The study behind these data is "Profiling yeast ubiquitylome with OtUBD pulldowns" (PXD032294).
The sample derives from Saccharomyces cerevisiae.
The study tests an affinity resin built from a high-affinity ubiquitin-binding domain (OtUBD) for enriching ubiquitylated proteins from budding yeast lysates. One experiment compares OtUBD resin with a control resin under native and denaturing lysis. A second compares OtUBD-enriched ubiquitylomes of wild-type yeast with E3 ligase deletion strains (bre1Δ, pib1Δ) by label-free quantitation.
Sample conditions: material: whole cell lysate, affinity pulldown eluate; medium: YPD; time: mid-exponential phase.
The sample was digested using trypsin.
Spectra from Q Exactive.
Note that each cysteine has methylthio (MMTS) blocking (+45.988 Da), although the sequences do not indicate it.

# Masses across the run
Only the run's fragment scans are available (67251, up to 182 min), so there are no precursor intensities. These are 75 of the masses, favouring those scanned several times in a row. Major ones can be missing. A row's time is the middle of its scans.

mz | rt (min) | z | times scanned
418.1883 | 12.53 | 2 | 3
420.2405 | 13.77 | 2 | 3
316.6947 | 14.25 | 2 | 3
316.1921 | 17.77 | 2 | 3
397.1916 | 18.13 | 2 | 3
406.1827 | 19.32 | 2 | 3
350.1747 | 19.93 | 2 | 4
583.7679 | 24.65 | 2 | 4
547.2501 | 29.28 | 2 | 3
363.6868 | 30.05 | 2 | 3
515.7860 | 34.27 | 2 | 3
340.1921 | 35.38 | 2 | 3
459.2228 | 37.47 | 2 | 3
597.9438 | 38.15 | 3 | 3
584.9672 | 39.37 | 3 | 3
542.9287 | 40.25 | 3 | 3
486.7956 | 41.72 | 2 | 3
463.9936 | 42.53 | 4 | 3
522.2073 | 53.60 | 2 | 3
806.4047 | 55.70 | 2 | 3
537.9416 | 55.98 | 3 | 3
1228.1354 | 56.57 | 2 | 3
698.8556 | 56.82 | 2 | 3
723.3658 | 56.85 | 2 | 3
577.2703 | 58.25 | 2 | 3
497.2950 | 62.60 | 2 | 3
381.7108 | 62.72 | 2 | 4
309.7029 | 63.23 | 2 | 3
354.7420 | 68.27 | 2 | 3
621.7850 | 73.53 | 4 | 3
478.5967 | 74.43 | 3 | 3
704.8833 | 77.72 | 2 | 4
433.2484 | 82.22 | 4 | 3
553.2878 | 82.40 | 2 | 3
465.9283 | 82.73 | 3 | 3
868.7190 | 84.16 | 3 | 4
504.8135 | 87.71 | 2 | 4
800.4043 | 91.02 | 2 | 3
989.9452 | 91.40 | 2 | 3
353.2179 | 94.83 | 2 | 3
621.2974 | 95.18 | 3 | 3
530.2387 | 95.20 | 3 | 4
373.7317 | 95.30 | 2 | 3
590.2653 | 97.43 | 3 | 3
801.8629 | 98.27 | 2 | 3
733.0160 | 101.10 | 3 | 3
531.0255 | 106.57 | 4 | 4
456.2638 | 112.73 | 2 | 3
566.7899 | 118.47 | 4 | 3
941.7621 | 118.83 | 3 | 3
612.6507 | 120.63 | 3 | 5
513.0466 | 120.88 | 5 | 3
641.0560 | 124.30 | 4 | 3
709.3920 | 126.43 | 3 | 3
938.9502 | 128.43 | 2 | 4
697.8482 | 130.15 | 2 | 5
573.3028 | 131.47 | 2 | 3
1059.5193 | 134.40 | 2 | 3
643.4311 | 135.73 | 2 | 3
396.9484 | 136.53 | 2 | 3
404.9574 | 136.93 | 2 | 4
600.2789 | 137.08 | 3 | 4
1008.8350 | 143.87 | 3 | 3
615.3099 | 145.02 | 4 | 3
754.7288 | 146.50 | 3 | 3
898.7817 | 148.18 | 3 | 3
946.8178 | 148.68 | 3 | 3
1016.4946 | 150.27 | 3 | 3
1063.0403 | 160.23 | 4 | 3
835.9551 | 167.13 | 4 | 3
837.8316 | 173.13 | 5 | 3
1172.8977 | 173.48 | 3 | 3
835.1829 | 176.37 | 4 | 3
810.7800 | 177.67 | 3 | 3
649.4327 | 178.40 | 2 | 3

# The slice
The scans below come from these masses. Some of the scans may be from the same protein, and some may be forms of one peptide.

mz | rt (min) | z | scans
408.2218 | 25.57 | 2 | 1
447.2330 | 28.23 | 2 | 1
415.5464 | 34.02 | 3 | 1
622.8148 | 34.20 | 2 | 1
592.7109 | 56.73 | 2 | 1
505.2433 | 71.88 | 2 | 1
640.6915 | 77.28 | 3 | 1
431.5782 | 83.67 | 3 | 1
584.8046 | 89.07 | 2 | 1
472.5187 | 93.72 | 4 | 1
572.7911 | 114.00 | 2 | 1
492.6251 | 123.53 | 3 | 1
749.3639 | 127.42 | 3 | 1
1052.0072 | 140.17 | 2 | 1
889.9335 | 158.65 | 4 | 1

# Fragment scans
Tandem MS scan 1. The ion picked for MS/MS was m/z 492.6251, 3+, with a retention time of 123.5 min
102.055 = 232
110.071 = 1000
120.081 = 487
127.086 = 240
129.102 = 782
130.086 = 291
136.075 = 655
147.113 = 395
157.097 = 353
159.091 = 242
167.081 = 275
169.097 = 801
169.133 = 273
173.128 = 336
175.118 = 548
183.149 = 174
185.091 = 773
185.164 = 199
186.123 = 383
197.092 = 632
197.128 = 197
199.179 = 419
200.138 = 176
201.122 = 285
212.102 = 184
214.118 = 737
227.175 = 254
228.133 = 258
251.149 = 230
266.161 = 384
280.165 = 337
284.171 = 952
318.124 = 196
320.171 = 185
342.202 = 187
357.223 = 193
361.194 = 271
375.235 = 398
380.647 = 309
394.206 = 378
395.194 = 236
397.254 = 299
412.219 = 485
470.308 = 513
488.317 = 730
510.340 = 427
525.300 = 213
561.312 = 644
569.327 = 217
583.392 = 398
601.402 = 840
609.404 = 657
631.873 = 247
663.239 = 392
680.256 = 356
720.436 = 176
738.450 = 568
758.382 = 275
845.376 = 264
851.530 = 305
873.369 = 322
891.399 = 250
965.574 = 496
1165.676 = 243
Candidate sequences:
1. VNPSINIEVLIHK, probability 0.99
From: GTP-binding protein GTR2 (GTR2, P53290)
Annotation: imm E at 102.055, imm H at 110.071, y(1)-H2O at 129.102, y(1)-NH3 at 130.086, y(1) at 147.113, a(2) at 186.123, b(2)-NH3 at 197.092, b(2) at 214.118, y(2)-H2O at 266.161, y(2) at 284.171, int(IEV) at 342.202, y(3) at 397.254, int(NPSI) at 412.219, y(4) at 510.340, int(PSINI) at 525.300, y(5) at 609.404, y(11)^2 at 631.873, y(6)-H2O at 720.436, y(6) at 738.450, y(7) at 851.530, y(8) at 965.574, y(10) at 1165.676

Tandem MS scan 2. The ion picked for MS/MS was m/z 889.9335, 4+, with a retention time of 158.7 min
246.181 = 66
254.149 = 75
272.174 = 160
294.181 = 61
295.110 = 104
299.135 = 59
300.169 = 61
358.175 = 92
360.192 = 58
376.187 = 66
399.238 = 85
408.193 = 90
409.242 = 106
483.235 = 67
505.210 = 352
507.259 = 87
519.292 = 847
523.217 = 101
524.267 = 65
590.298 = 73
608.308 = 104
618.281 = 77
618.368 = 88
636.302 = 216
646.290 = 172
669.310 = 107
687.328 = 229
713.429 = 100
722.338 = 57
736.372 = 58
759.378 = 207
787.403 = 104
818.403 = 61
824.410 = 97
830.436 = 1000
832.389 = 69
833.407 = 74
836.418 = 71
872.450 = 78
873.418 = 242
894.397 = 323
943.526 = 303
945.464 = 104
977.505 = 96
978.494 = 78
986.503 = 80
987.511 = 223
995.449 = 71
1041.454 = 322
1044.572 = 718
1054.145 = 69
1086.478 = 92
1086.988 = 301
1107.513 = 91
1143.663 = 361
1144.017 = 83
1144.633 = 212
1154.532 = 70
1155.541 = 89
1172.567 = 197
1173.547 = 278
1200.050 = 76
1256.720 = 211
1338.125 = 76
Candidate sequences:
1. VIWPTFHYILNPSNEGEQEKNWWYDYVK as its M+1 isotope, probability 0.90
From: Trehalose-phosphatase (TPS2, P31688)
Annotation: y(2) at 246.181, b(3) at 399.238, y(3) at 409.242, y(4) at 524.267, y(5) at 687.328, y(6) at 873.418, y(17)^2 at 1086.478, y(17)^2 13C at 1086.988, y(8)-H2O at 1155.541, y(8) at 1173.547, y(19)^2 at 1200.050, y(21)^2 at 1338.125

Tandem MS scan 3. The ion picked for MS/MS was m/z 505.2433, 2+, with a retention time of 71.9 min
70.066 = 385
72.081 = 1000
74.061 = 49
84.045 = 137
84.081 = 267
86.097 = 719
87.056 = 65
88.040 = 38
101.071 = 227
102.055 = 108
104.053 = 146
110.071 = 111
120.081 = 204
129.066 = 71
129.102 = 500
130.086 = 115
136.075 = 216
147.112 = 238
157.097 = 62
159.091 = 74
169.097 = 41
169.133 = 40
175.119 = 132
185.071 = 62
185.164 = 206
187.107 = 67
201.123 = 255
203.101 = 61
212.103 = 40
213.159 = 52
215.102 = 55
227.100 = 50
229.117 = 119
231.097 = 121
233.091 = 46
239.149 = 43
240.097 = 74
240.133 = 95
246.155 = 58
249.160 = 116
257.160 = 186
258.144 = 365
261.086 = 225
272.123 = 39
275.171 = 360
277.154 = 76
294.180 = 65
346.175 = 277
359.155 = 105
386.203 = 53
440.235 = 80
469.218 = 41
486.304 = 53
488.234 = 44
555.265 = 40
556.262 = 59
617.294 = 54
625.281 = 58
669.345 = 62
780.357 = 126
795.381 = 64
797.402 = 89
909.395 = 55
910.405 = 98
Candidate sequences:
1. VDGLSEDFK, probability 0.99
From: GTP-binding protein GTR2 (GTR2, P53290)
Annotation: imm V at 72.081, imm E-H2O at 84.045, imm K-NH3 at 84.081, imm L/I at 86.097, imm D at 88.040, imm E at 102.055, imm F at 120.081, y(1)-H2O at 129.102, y(1)-NH3 at 130.086, y(1) at 147.112, a(2) at 187.107, b(2) at 215.102, int(GLS-H2O) at 240.133, int(GLS) at 258.144, b(3) at 272.123, y(2)-NH3 at 277.154, y(2) at 294.180, y(5) at 625.281, y(7) at 795.381, y(8) at 910.405

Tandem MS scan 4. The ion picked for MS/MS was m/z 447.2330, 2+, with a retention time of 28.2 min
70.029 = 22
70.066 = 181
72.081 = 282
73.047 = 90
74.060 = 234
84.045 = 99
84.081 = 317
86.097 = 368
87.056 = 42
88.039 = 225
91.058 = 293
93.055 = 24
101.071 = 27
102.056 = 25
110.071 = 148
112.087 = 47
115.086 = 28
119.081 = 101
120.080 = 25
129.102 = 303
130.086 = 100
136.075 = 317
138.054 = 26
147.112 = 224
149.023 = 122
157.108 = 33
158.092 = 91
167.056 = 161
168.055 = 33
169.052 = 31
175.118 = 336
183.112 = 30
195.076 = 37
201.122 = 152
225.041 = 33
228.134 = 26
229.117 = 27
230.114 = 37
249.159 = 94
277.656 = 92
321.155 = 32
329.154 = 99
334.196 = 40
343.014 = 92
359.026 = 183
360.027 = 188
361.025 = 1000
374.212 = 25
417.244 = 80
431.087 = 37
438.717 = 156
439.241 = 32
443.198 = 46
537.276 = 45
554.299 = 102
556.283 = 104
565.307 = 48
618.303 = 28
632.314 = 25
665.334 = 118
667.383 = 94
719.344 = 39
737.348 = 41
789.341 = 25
Candidate sequences:
1. RGDNLYR, probability 0.98
From: DnaJ-related protein SCJ1 (SCJ1, P25303)
Annotation: imm L/I at 86.097, imm N at 87.056, imm D at 88.039, imm R-NH3 at 112.087, imm Y at 136.075, y(1)-H2O at 157.108, y(1)-NH3 at 158.092, y(1) at 175.118, y(2)-NH3 at 321.155, b(3) at 329.154, parent-NH3^2 at 438.717, b(4) at 443.198, b(5) at 556.283, y(4) at 565.307, b(6) at 719.344, y(6) at 737.348

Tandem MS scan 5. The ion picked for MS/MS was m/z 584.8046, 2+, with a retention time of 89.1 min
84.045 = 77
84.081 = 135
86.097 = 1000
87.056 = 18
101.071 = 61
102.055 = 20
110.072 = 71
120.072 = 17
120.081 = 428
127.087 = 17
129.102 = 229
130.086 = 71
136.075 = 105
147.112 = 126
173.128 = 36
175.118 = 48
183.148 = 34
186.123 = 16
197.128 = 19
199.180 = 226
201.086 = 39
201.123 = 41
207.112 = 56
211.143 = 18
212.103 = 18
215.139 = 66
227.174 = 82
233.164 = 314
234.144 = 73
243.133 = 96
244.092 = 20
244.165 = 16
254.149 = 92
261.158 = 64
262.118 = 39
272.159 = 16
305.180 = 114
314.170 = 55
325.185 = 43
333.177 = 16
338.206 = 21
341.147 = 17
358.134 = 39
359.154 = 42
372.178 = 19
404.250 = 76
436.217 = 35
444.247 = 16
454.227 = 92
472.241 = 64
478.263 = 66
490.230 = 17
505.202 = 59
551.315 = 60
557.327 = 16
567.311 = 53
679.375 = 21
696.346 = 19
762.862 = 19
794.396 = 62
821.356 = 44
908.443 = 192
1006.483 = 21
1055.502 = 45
Candidate sequences:
1. LFNDQFVASK, probability 0.99
From: Vacuolar import and degradation protein 22 (VID22, Q05934)
Annotation: imm Q-NH3 at 84.045, imm K-NH3 at 84.081, imm L/I at 86.097, imm N at 87.056, imm Q at 101.071, imm F at 120.081, y(1)-H2O at 129.102, y(1)-NH3 at 130.086, y(1) at 147.112, a(2) at 233.164, y(2) at 234.144, int(DQ) at 244.092, b(2) at 261.158, int(FN) at 262.118, y(3) at 305.180, int(NDQ) at 358.134, y(4) at 404.250, b(4) at 490.230, int(FNDQ) at 505.202, y(5) at 551.315, y(6) at 679.375, y(7) at 794.396, y(8) at 908.443, y(9) at 1055.502

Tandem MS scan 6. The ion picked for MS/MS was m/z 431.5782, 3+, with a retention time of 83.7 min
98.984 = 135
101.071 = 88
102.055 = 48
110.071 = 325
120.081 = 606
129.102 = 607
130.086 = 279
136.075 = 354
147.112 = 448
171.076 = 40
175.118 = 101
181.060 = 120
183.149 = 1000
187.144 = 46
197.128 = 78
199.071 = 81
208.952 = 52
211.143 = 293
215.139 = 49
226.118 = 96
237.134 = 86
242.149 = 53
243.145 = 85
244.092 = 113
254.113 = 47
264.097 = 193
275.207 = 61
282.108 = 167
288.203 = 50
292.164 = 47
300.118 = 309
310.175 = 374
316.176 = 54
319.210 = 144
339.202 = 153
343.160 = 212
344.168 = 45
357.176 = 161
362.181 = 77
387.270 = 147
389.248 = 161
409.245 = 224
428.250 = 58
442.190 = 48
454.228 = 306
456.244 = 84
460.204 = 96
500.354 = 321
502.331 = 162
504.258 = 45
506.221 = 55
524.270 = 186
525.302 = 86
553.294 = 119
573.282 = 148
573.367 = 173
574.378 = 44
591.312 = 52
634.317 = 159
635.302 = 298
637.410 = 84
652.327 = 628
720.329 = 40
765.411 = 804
Candidate sequences:
1. VHPDLTQEIIK, probability 0.90
From: Vacuolar import and degradation protein 22 (VID22, Q05934)
Annotation: imm Q at 101.071, imm E at 102.055, imm H at 110.071, y(1)-H2O at 129.102, y(1)-NH3 at 130.086, y(1) at 147.112, y(3)^2 at 187.144, b(2) at 237.134, b(3)-H2O at 316.176, y(4) at 502.331

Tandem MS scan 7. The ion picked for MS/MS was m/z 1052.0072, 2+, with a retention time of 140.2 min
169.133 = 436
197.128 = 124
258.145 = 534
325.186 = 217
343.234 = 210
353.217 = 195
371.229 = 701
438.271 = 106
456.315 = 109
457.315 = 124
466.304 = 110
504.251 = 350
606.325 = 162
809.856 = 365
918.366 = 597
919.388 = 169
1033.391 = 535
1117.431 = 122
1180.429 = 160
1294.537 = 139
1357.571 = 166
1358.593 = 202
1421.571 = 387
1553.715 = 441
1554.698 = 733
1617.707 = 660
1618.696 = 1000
Candidate sequences:
1. EKLLSFTDDFDLEVMDGK as its M+1 isotope, probability 0.60
From: Trehalose-phosphatase (TPS2, P31688), if the peptide is right
Annotation: b(2) at 258.145, a(3) at 343.234, b(3)-H2O at 353.217, b(3) at 371.229, b(4)-H2O at 466.304, y(14)^2 at 809.856, y(14) at 1618.696

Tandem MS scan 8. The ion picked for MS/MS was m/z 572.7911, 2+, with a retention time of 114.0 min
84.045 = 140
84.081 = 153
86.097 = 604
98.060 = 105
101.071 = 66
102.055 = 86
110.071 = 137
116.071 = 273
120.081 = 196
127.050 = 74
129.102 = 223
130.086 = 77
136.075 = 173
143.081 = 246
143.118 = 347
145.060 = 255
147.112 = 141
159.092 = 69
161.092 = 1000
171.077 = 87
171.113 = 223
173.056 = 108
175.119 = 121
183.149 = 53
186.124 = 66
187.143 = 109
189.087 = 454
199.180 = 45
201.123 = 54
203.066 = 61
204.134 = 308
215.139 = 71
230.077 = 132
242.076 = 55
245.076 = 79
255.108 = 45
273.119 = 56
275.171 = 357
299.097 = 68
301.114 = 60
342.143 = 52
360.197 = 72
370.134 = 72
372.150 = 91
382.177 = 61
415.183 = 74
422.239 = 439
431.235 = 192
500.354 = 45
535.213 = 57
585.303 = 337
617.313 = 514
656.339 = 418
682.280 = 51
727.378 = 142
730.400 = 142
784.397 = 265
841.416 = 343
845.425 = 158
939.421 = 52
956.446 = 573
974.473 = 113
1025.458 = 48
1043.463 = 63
Candidate sequences:
1. GLEDIWANAR, probability 0.99
From: GTP-binding protein GTR2 (GTR2, P53290)
Annotation: imm E-H2O at 84.045, imm L/I at 86.097, imm E at 102.055, a(2) at 143.118, imm W at 159.092, b(2) at 171.113, y(1) at 175.119, y(3) at 360.197, b(4) at 415.183, y(4) at 431.235, y(5) at 617.313, y(6) at 730.400, y(7) at 845.425, y(8)-H2O at 956.446, y(8) at 974.473

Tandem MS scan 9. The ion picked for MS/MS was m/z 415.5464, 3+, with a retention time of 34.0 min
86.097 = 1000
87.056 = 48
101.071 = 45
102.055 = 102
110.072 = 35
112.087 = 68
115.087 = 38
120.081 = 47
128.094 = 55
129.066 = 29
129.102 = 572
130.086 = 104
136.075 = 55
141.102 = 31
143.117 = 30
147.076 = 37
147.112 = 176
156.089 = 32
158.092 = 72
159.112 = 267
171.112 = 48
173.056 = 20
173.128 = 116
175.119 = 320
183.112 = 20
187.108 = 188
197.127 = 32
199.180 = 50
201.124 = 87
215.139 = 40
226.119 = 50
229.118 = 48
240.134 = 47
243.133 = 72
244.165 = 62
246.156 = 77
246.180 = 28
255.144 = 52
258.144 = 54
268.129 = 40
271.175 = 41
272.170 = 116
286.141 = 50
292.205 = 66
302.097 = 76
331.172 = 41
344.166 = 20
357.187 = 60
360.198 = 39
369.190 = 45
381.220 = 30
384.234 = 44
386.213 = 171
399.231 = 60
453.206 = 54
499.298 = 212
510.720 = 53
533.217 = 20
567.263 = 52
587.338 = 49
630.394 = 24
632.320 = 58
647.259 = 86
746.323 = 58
Candidate sequences:
1. SSDKDNVINPR, probability 0.99
From: GTP-binding protein GTR2 (GTR2, P53290)
Annotation: imm L/I at 86.097, imm N at 87.056, imm R-NH3 at 112.087, a(2) at 147.076, y(1)-NH3 at 158.092, y(1) at 175.119, y(2)-NH3 at 255.144, y(2) at 272.170, y(3)-NH3 at 369.190, y(3) at 386.213, y(4) at 499.298, b(5) at 533.217, b(6) at 647.259, b(7) at 746.323

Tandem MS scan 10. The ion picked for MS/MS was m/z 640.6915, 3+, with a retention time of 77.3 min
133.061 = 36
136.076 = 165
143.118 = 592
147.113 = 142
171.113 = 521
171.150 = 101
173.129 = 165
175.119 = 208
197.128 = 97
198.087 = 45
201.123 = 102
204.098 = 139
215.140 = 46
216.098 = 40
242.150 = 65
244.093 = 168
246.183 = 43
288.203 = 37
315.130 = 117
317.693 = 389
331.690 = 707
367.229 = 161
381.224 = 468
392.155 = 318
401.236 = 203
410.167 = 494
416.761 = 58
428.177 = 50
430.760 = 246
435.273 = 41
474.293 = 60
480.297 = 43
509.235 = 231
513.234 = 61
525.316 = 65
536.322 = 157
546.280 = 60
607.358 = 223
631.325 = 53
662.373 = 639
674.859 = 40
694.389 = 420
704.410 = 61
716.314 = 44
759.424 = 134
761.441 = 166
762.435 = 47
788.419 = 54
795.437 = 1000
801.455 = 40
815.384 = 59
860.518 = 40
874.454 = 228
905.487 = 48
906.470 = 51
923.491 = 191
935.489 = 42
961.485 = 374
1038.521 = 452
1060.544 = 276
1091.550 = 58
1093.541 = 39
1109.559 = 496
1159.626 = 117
Candidate sequences:
1. LSRPAHVVVSN(+0.98)GEVEVVK, probability 0.99
From: DnaJ-related protein SCJ1 (SCJ1, P25303)
Annotation: y(1) at 147.113, y(3)^2 at 173.129, b(2) at 201.123, y(2) at 246.183, b(6)^2 at 331.690, b(7)^2 at 381.224, b(8)^2 at 430.760, int(HVVV) at 435.273, y(4) at 474.293, b(9)^2 at 480.297, b(5) at 525.316, b(6) at 662.373, y(7) at 759.424, b(7) at 761.441, b(15)^2 at 788.419, b(8) at 860.518, y(8) at 874.454, y(9) at 961.485, y(10) at 1060.544, y(11) at 1159.626

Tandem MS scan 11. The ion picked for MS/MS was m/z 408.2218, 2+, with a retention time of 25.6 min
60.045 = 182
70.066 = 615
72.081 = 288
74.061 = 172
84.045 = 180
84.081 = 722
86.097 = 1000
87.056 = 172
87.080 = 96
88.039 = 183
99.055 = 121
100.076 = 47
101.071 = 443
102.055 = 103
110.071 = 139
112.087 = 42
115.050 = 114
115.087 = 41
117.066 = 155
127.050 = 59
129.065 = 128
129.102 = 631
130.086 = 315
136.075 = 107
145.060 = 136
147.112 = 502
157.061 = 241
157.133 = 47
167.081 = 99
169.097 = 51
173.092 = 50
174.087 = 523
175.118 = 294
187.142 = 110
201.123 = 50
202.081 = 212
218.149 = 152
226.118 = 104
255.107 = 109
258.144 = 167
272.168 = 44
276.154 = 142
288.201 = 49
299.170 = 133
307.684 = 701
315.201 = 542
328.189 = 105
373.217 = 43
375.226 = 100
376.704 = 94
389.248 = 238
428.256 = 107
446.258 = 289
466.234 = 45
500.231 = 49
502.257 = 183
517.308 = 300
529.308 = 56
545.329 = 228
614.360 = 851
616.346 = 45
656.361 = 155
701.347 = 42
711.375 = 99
Candidate sequences:
1. NSPQTIR, probability 0.98
From: Trehalose-phosphatase (TPS2, P31688)
Annotation: imm S at 60.045, imm P at 70.066, imm T at 74.061, imm Q-NH3 at 84.045, imm L/I at 86.097, a(1) at 87.056, imm Q at 101.071, imm R-NH3 at 112.087, a(2) at 174.087, y(1) at 175.118, b(2) at 202.081, y(2) at 288.201, y(5)-NH3^2 at 299.170, y(5)^2 at 307.684, y(3) at 389.248, y(4) at 517.308, y(5) at 614.360

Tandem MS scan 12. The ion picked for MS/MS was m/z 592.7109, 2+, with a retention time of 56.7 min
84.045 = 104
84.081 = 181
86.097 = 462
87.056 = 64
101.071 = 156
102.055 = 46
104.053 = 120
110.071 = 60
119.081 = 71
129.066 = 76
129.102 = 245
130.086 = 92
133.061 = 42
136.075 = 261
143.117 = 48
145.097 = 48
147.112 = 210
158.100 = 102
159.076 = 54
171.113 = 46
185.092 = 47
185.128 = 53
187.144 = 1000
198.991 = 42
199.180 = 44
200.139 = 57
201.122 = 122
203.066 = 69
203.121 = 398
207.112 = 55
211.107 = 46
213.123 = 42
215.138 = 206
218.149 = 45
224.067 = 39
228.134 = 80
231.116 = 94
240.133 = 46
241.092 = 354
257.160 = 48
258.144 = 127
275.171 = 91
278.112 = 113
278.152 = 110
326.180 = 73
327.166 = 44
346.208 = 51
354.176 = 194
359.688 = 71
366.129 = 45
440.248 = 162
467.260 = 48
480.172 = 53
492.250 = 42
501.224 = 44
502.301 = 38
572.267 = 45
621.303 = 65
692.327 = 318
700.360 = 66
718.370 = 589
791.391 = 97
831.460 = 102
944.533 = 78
Candidate sequences: unidentified

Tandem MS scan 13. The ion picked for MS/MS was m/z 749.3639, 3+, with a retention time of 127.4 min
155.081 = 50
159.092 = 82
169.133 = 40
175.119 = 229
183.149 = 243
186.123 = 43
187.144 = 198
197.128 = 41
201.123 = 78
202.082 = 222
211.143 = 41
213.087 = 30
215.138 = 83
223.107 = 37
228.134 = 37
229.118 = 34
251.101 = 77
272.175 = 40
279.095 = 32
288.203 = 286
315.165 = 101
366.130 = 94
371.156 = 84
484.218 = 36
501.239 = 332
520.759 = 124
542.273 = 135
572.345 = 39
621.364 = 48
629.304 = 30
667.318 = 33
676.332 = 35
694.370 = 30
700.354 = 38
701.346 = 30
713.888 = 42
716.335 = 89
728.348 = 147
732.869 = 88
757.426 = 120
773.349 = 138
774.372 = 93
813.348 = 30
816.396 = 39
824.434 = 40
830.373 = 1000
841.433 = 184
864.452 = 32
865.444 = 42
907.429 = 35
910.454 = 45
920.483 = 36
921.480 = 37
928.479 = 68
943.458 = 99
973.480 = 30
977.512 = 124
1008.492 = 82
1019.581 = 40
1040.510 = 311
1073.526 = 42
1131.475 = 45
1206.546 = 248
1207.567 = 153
Candidate sequences:
1. FSHGLWISYDPIGGSQPNDR, probability 0.90
From: Leucine carboxyl methyltransferase 1 (PPM1, Q04081)
Annotation: imm W at 159.092, y(1) at 175.119, int(PI-CO) at 183.149, int(IS) at 201.123, int(GGS) at 202.082, int(PI) at 211.143, int(DP) at 213.087, int(SY-CO) at 223.107, int(IGG) at 228.134, int(SY) at 251.101, int(YD) at 279.095, int(IGGS) at 315.165, int(SYD) at 366.130, y(4)-NH3 at 484.218, y(4) at 501.239, y(10)^2 at 520.759, b(5) at 542.273, y(5) at 629.304, a(6) at 700.354, y(6) at 716.335, b(6) at 728.348, y(7) at 773.349, y(8)-NH3 at 813.348, y(8) at 830.373, b(7) at 841.433, b(8)-H2O at 910.454, b(8) at 928.479, y(9) at 943.458, y(10) at 1040.510, b(9)-H2O at 1073.526, b(10) at 1206.546

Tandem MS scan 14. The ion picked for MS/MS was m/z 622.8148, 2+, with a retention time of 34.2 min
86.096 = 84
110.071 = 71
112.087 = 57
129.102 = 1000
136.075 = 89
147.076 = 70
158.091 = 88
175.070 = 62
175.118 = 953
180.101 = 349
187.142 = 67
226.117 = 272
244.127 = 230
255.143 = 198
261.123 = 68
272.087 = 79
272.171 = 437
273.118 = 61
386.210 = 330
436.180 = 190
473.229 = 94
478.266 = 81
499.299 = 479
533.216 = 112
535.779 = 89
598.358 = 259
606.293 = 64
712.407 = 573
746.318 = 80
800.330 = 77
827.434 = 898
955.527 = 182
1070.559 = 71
The same neutral mass as scan 9, at another charge and at about the same time. The peaks in common include that scan's b(5), b(7), y(1), y(2), y(3) and y(4).
Candidate sequences:
1. SSDKDNVINPR, probability 0.99
From: GTP-binding protein GTR2 (GTR2, P53290)
Annotation: imm L/I at 86.096, imm R-NH3 at 112.087, a(2) at 147.076, y(1)-NH3 at 158.091, b(2) at 175.070, y(1) at 175.118, int(DK) at 244.127, y(2)-NH3 at 255.143, b(3)-H2O at 272.087, y(2) at 272.171, y(3) at 386.210, y(8)^2 at 478.266, y(4) at 499.299, b(5) at 533.216, y(9)^2 at 535.779, y(5) at 598.358, y(6) at 712.407, b(7) at 746.318, y(7) at 827.434, y(8) at 955.527, y(9) at 1070.559

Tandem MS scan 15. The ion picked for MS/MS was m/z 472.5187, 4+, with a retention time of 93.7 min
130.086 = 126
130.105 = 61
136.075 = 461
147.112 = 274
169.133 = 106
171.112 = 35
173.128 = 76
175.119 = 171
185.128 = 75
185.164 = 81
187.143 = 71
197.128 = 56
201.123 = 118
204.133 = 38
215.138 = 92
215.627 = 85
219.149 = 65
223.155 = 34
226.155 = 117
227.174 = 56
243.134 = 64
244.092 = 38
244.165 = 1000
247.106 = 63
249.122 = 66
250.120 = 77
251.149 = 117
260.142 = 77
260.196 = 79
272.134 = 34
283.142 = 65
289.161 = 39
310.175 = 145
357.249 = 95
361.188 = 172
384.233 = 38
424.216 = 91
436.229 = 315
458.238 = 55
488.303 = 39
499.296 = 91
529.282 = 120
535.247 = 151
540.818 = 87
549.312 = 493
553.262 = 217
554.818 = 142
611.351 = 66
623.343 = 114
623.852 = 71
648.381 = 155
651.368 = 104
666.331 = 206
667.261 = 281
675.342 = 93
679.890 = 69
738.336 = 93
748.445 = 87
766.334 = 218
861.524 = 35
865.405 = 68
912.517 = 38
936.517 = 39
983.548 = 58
Candidate sequences:
1. KMTPALNRPVLLENYK, probability 0.99
From: Trehalose-phosphatase (TPS2, P31688)
Annotation: y(1)-NH3 at 130.086, imm Y at 136.075, y(1) at 147.112, b(2) at 260.142, y(2) at 310.175, b(3) at 361.188, int(LNR) at 384.233, y(3) at 424.216, b(4) at 458.238, b(5) at 529.282, y(4)-H2O at 535.247, y(4) at 553.262, b(10)^2 at 554.818, b(11)^2 at 611.351, y(10)^2 at 623.343, y(11)^2 at 679.890, b(8) at 912.517
Another precursor seems to contribute: HLEDGDVVLFNR (3+, m/z 471.91): y(1) at 175.119, b(2) at 251.149, y(2) at 289.161, y(3) at 436.229, y(4) at 549.312, y(5) at 648.381, b(6) at 667.261, b(7) at 766.334, b(8) at 865.405

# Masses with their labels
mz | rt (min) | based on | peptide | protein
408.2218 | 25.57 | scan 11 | NSPQTIR | TPS2
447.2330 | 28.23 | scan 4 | RGDNLYR | SCJ1
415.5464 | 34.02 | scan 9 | SSDKDNVINPR | GTR2
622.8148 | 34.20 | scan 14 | SSDKDNVINPR | GTR2
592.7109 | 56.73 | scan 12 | unknown | -
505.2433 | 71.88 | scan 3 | VDGLSEDFK | GTR2
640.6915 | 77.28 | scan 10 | LSRPAHVVVSN(+0.98)GEVEVVK | SCJ1
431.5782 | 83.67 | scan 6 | VHPDLTQEIIK | VID22
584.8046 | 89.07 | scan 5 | LFNDQFVASK | VID22
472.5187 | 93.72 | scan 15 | KMTPALNRPVLLENYK | TPS2
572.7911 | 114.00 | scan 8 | GLEDIWANAR | GTR2
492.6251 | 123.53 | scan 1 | VNPSINIEVLIHK | GTR2
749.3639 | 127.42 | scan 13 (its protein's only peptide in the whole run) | FSHGLWISYDPIGGSQPNDR | PPM1 (rests on one peptide)
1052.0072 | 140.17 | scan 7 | EKLLSFTDDFDLEVMDGK as its M+1 isotope (uncertain) | TPS2, if the peptide is right
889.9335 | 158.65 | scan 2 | VIWPTFHYILNPSNEGEQEKNWWYDYVK as its M+1 isotope | TPS2

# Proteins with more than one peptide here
- Scans 1, 3, 8, 9 and 14: 4 peptides of GTP-binding protein GTR2 (GTR2, P53290). These scans cover residues 113-134, 256-266 and 320-329 of its 341 residues.
- Scans 2, 11 and 15: 3 peptides of Trehalose-phosphatase (TPS2, P31688). These scans cover residues 154-181, 388-394 and 552-567 of its 896 residues. Scan 7 may belong here too.
- Scans 4 and 10: 2 peptides of DnaJ-related protein SCJ1 (SCJ1, P25303). These scans cover residues 288-294 and 323-340 of its 377 residues.
- Scans 5 and 6: 2 peptides of Vacuolar import and degradation protein 22 (VID22, Q05934). These scans cover residues 863-873 and 876-885 of its 901 residues.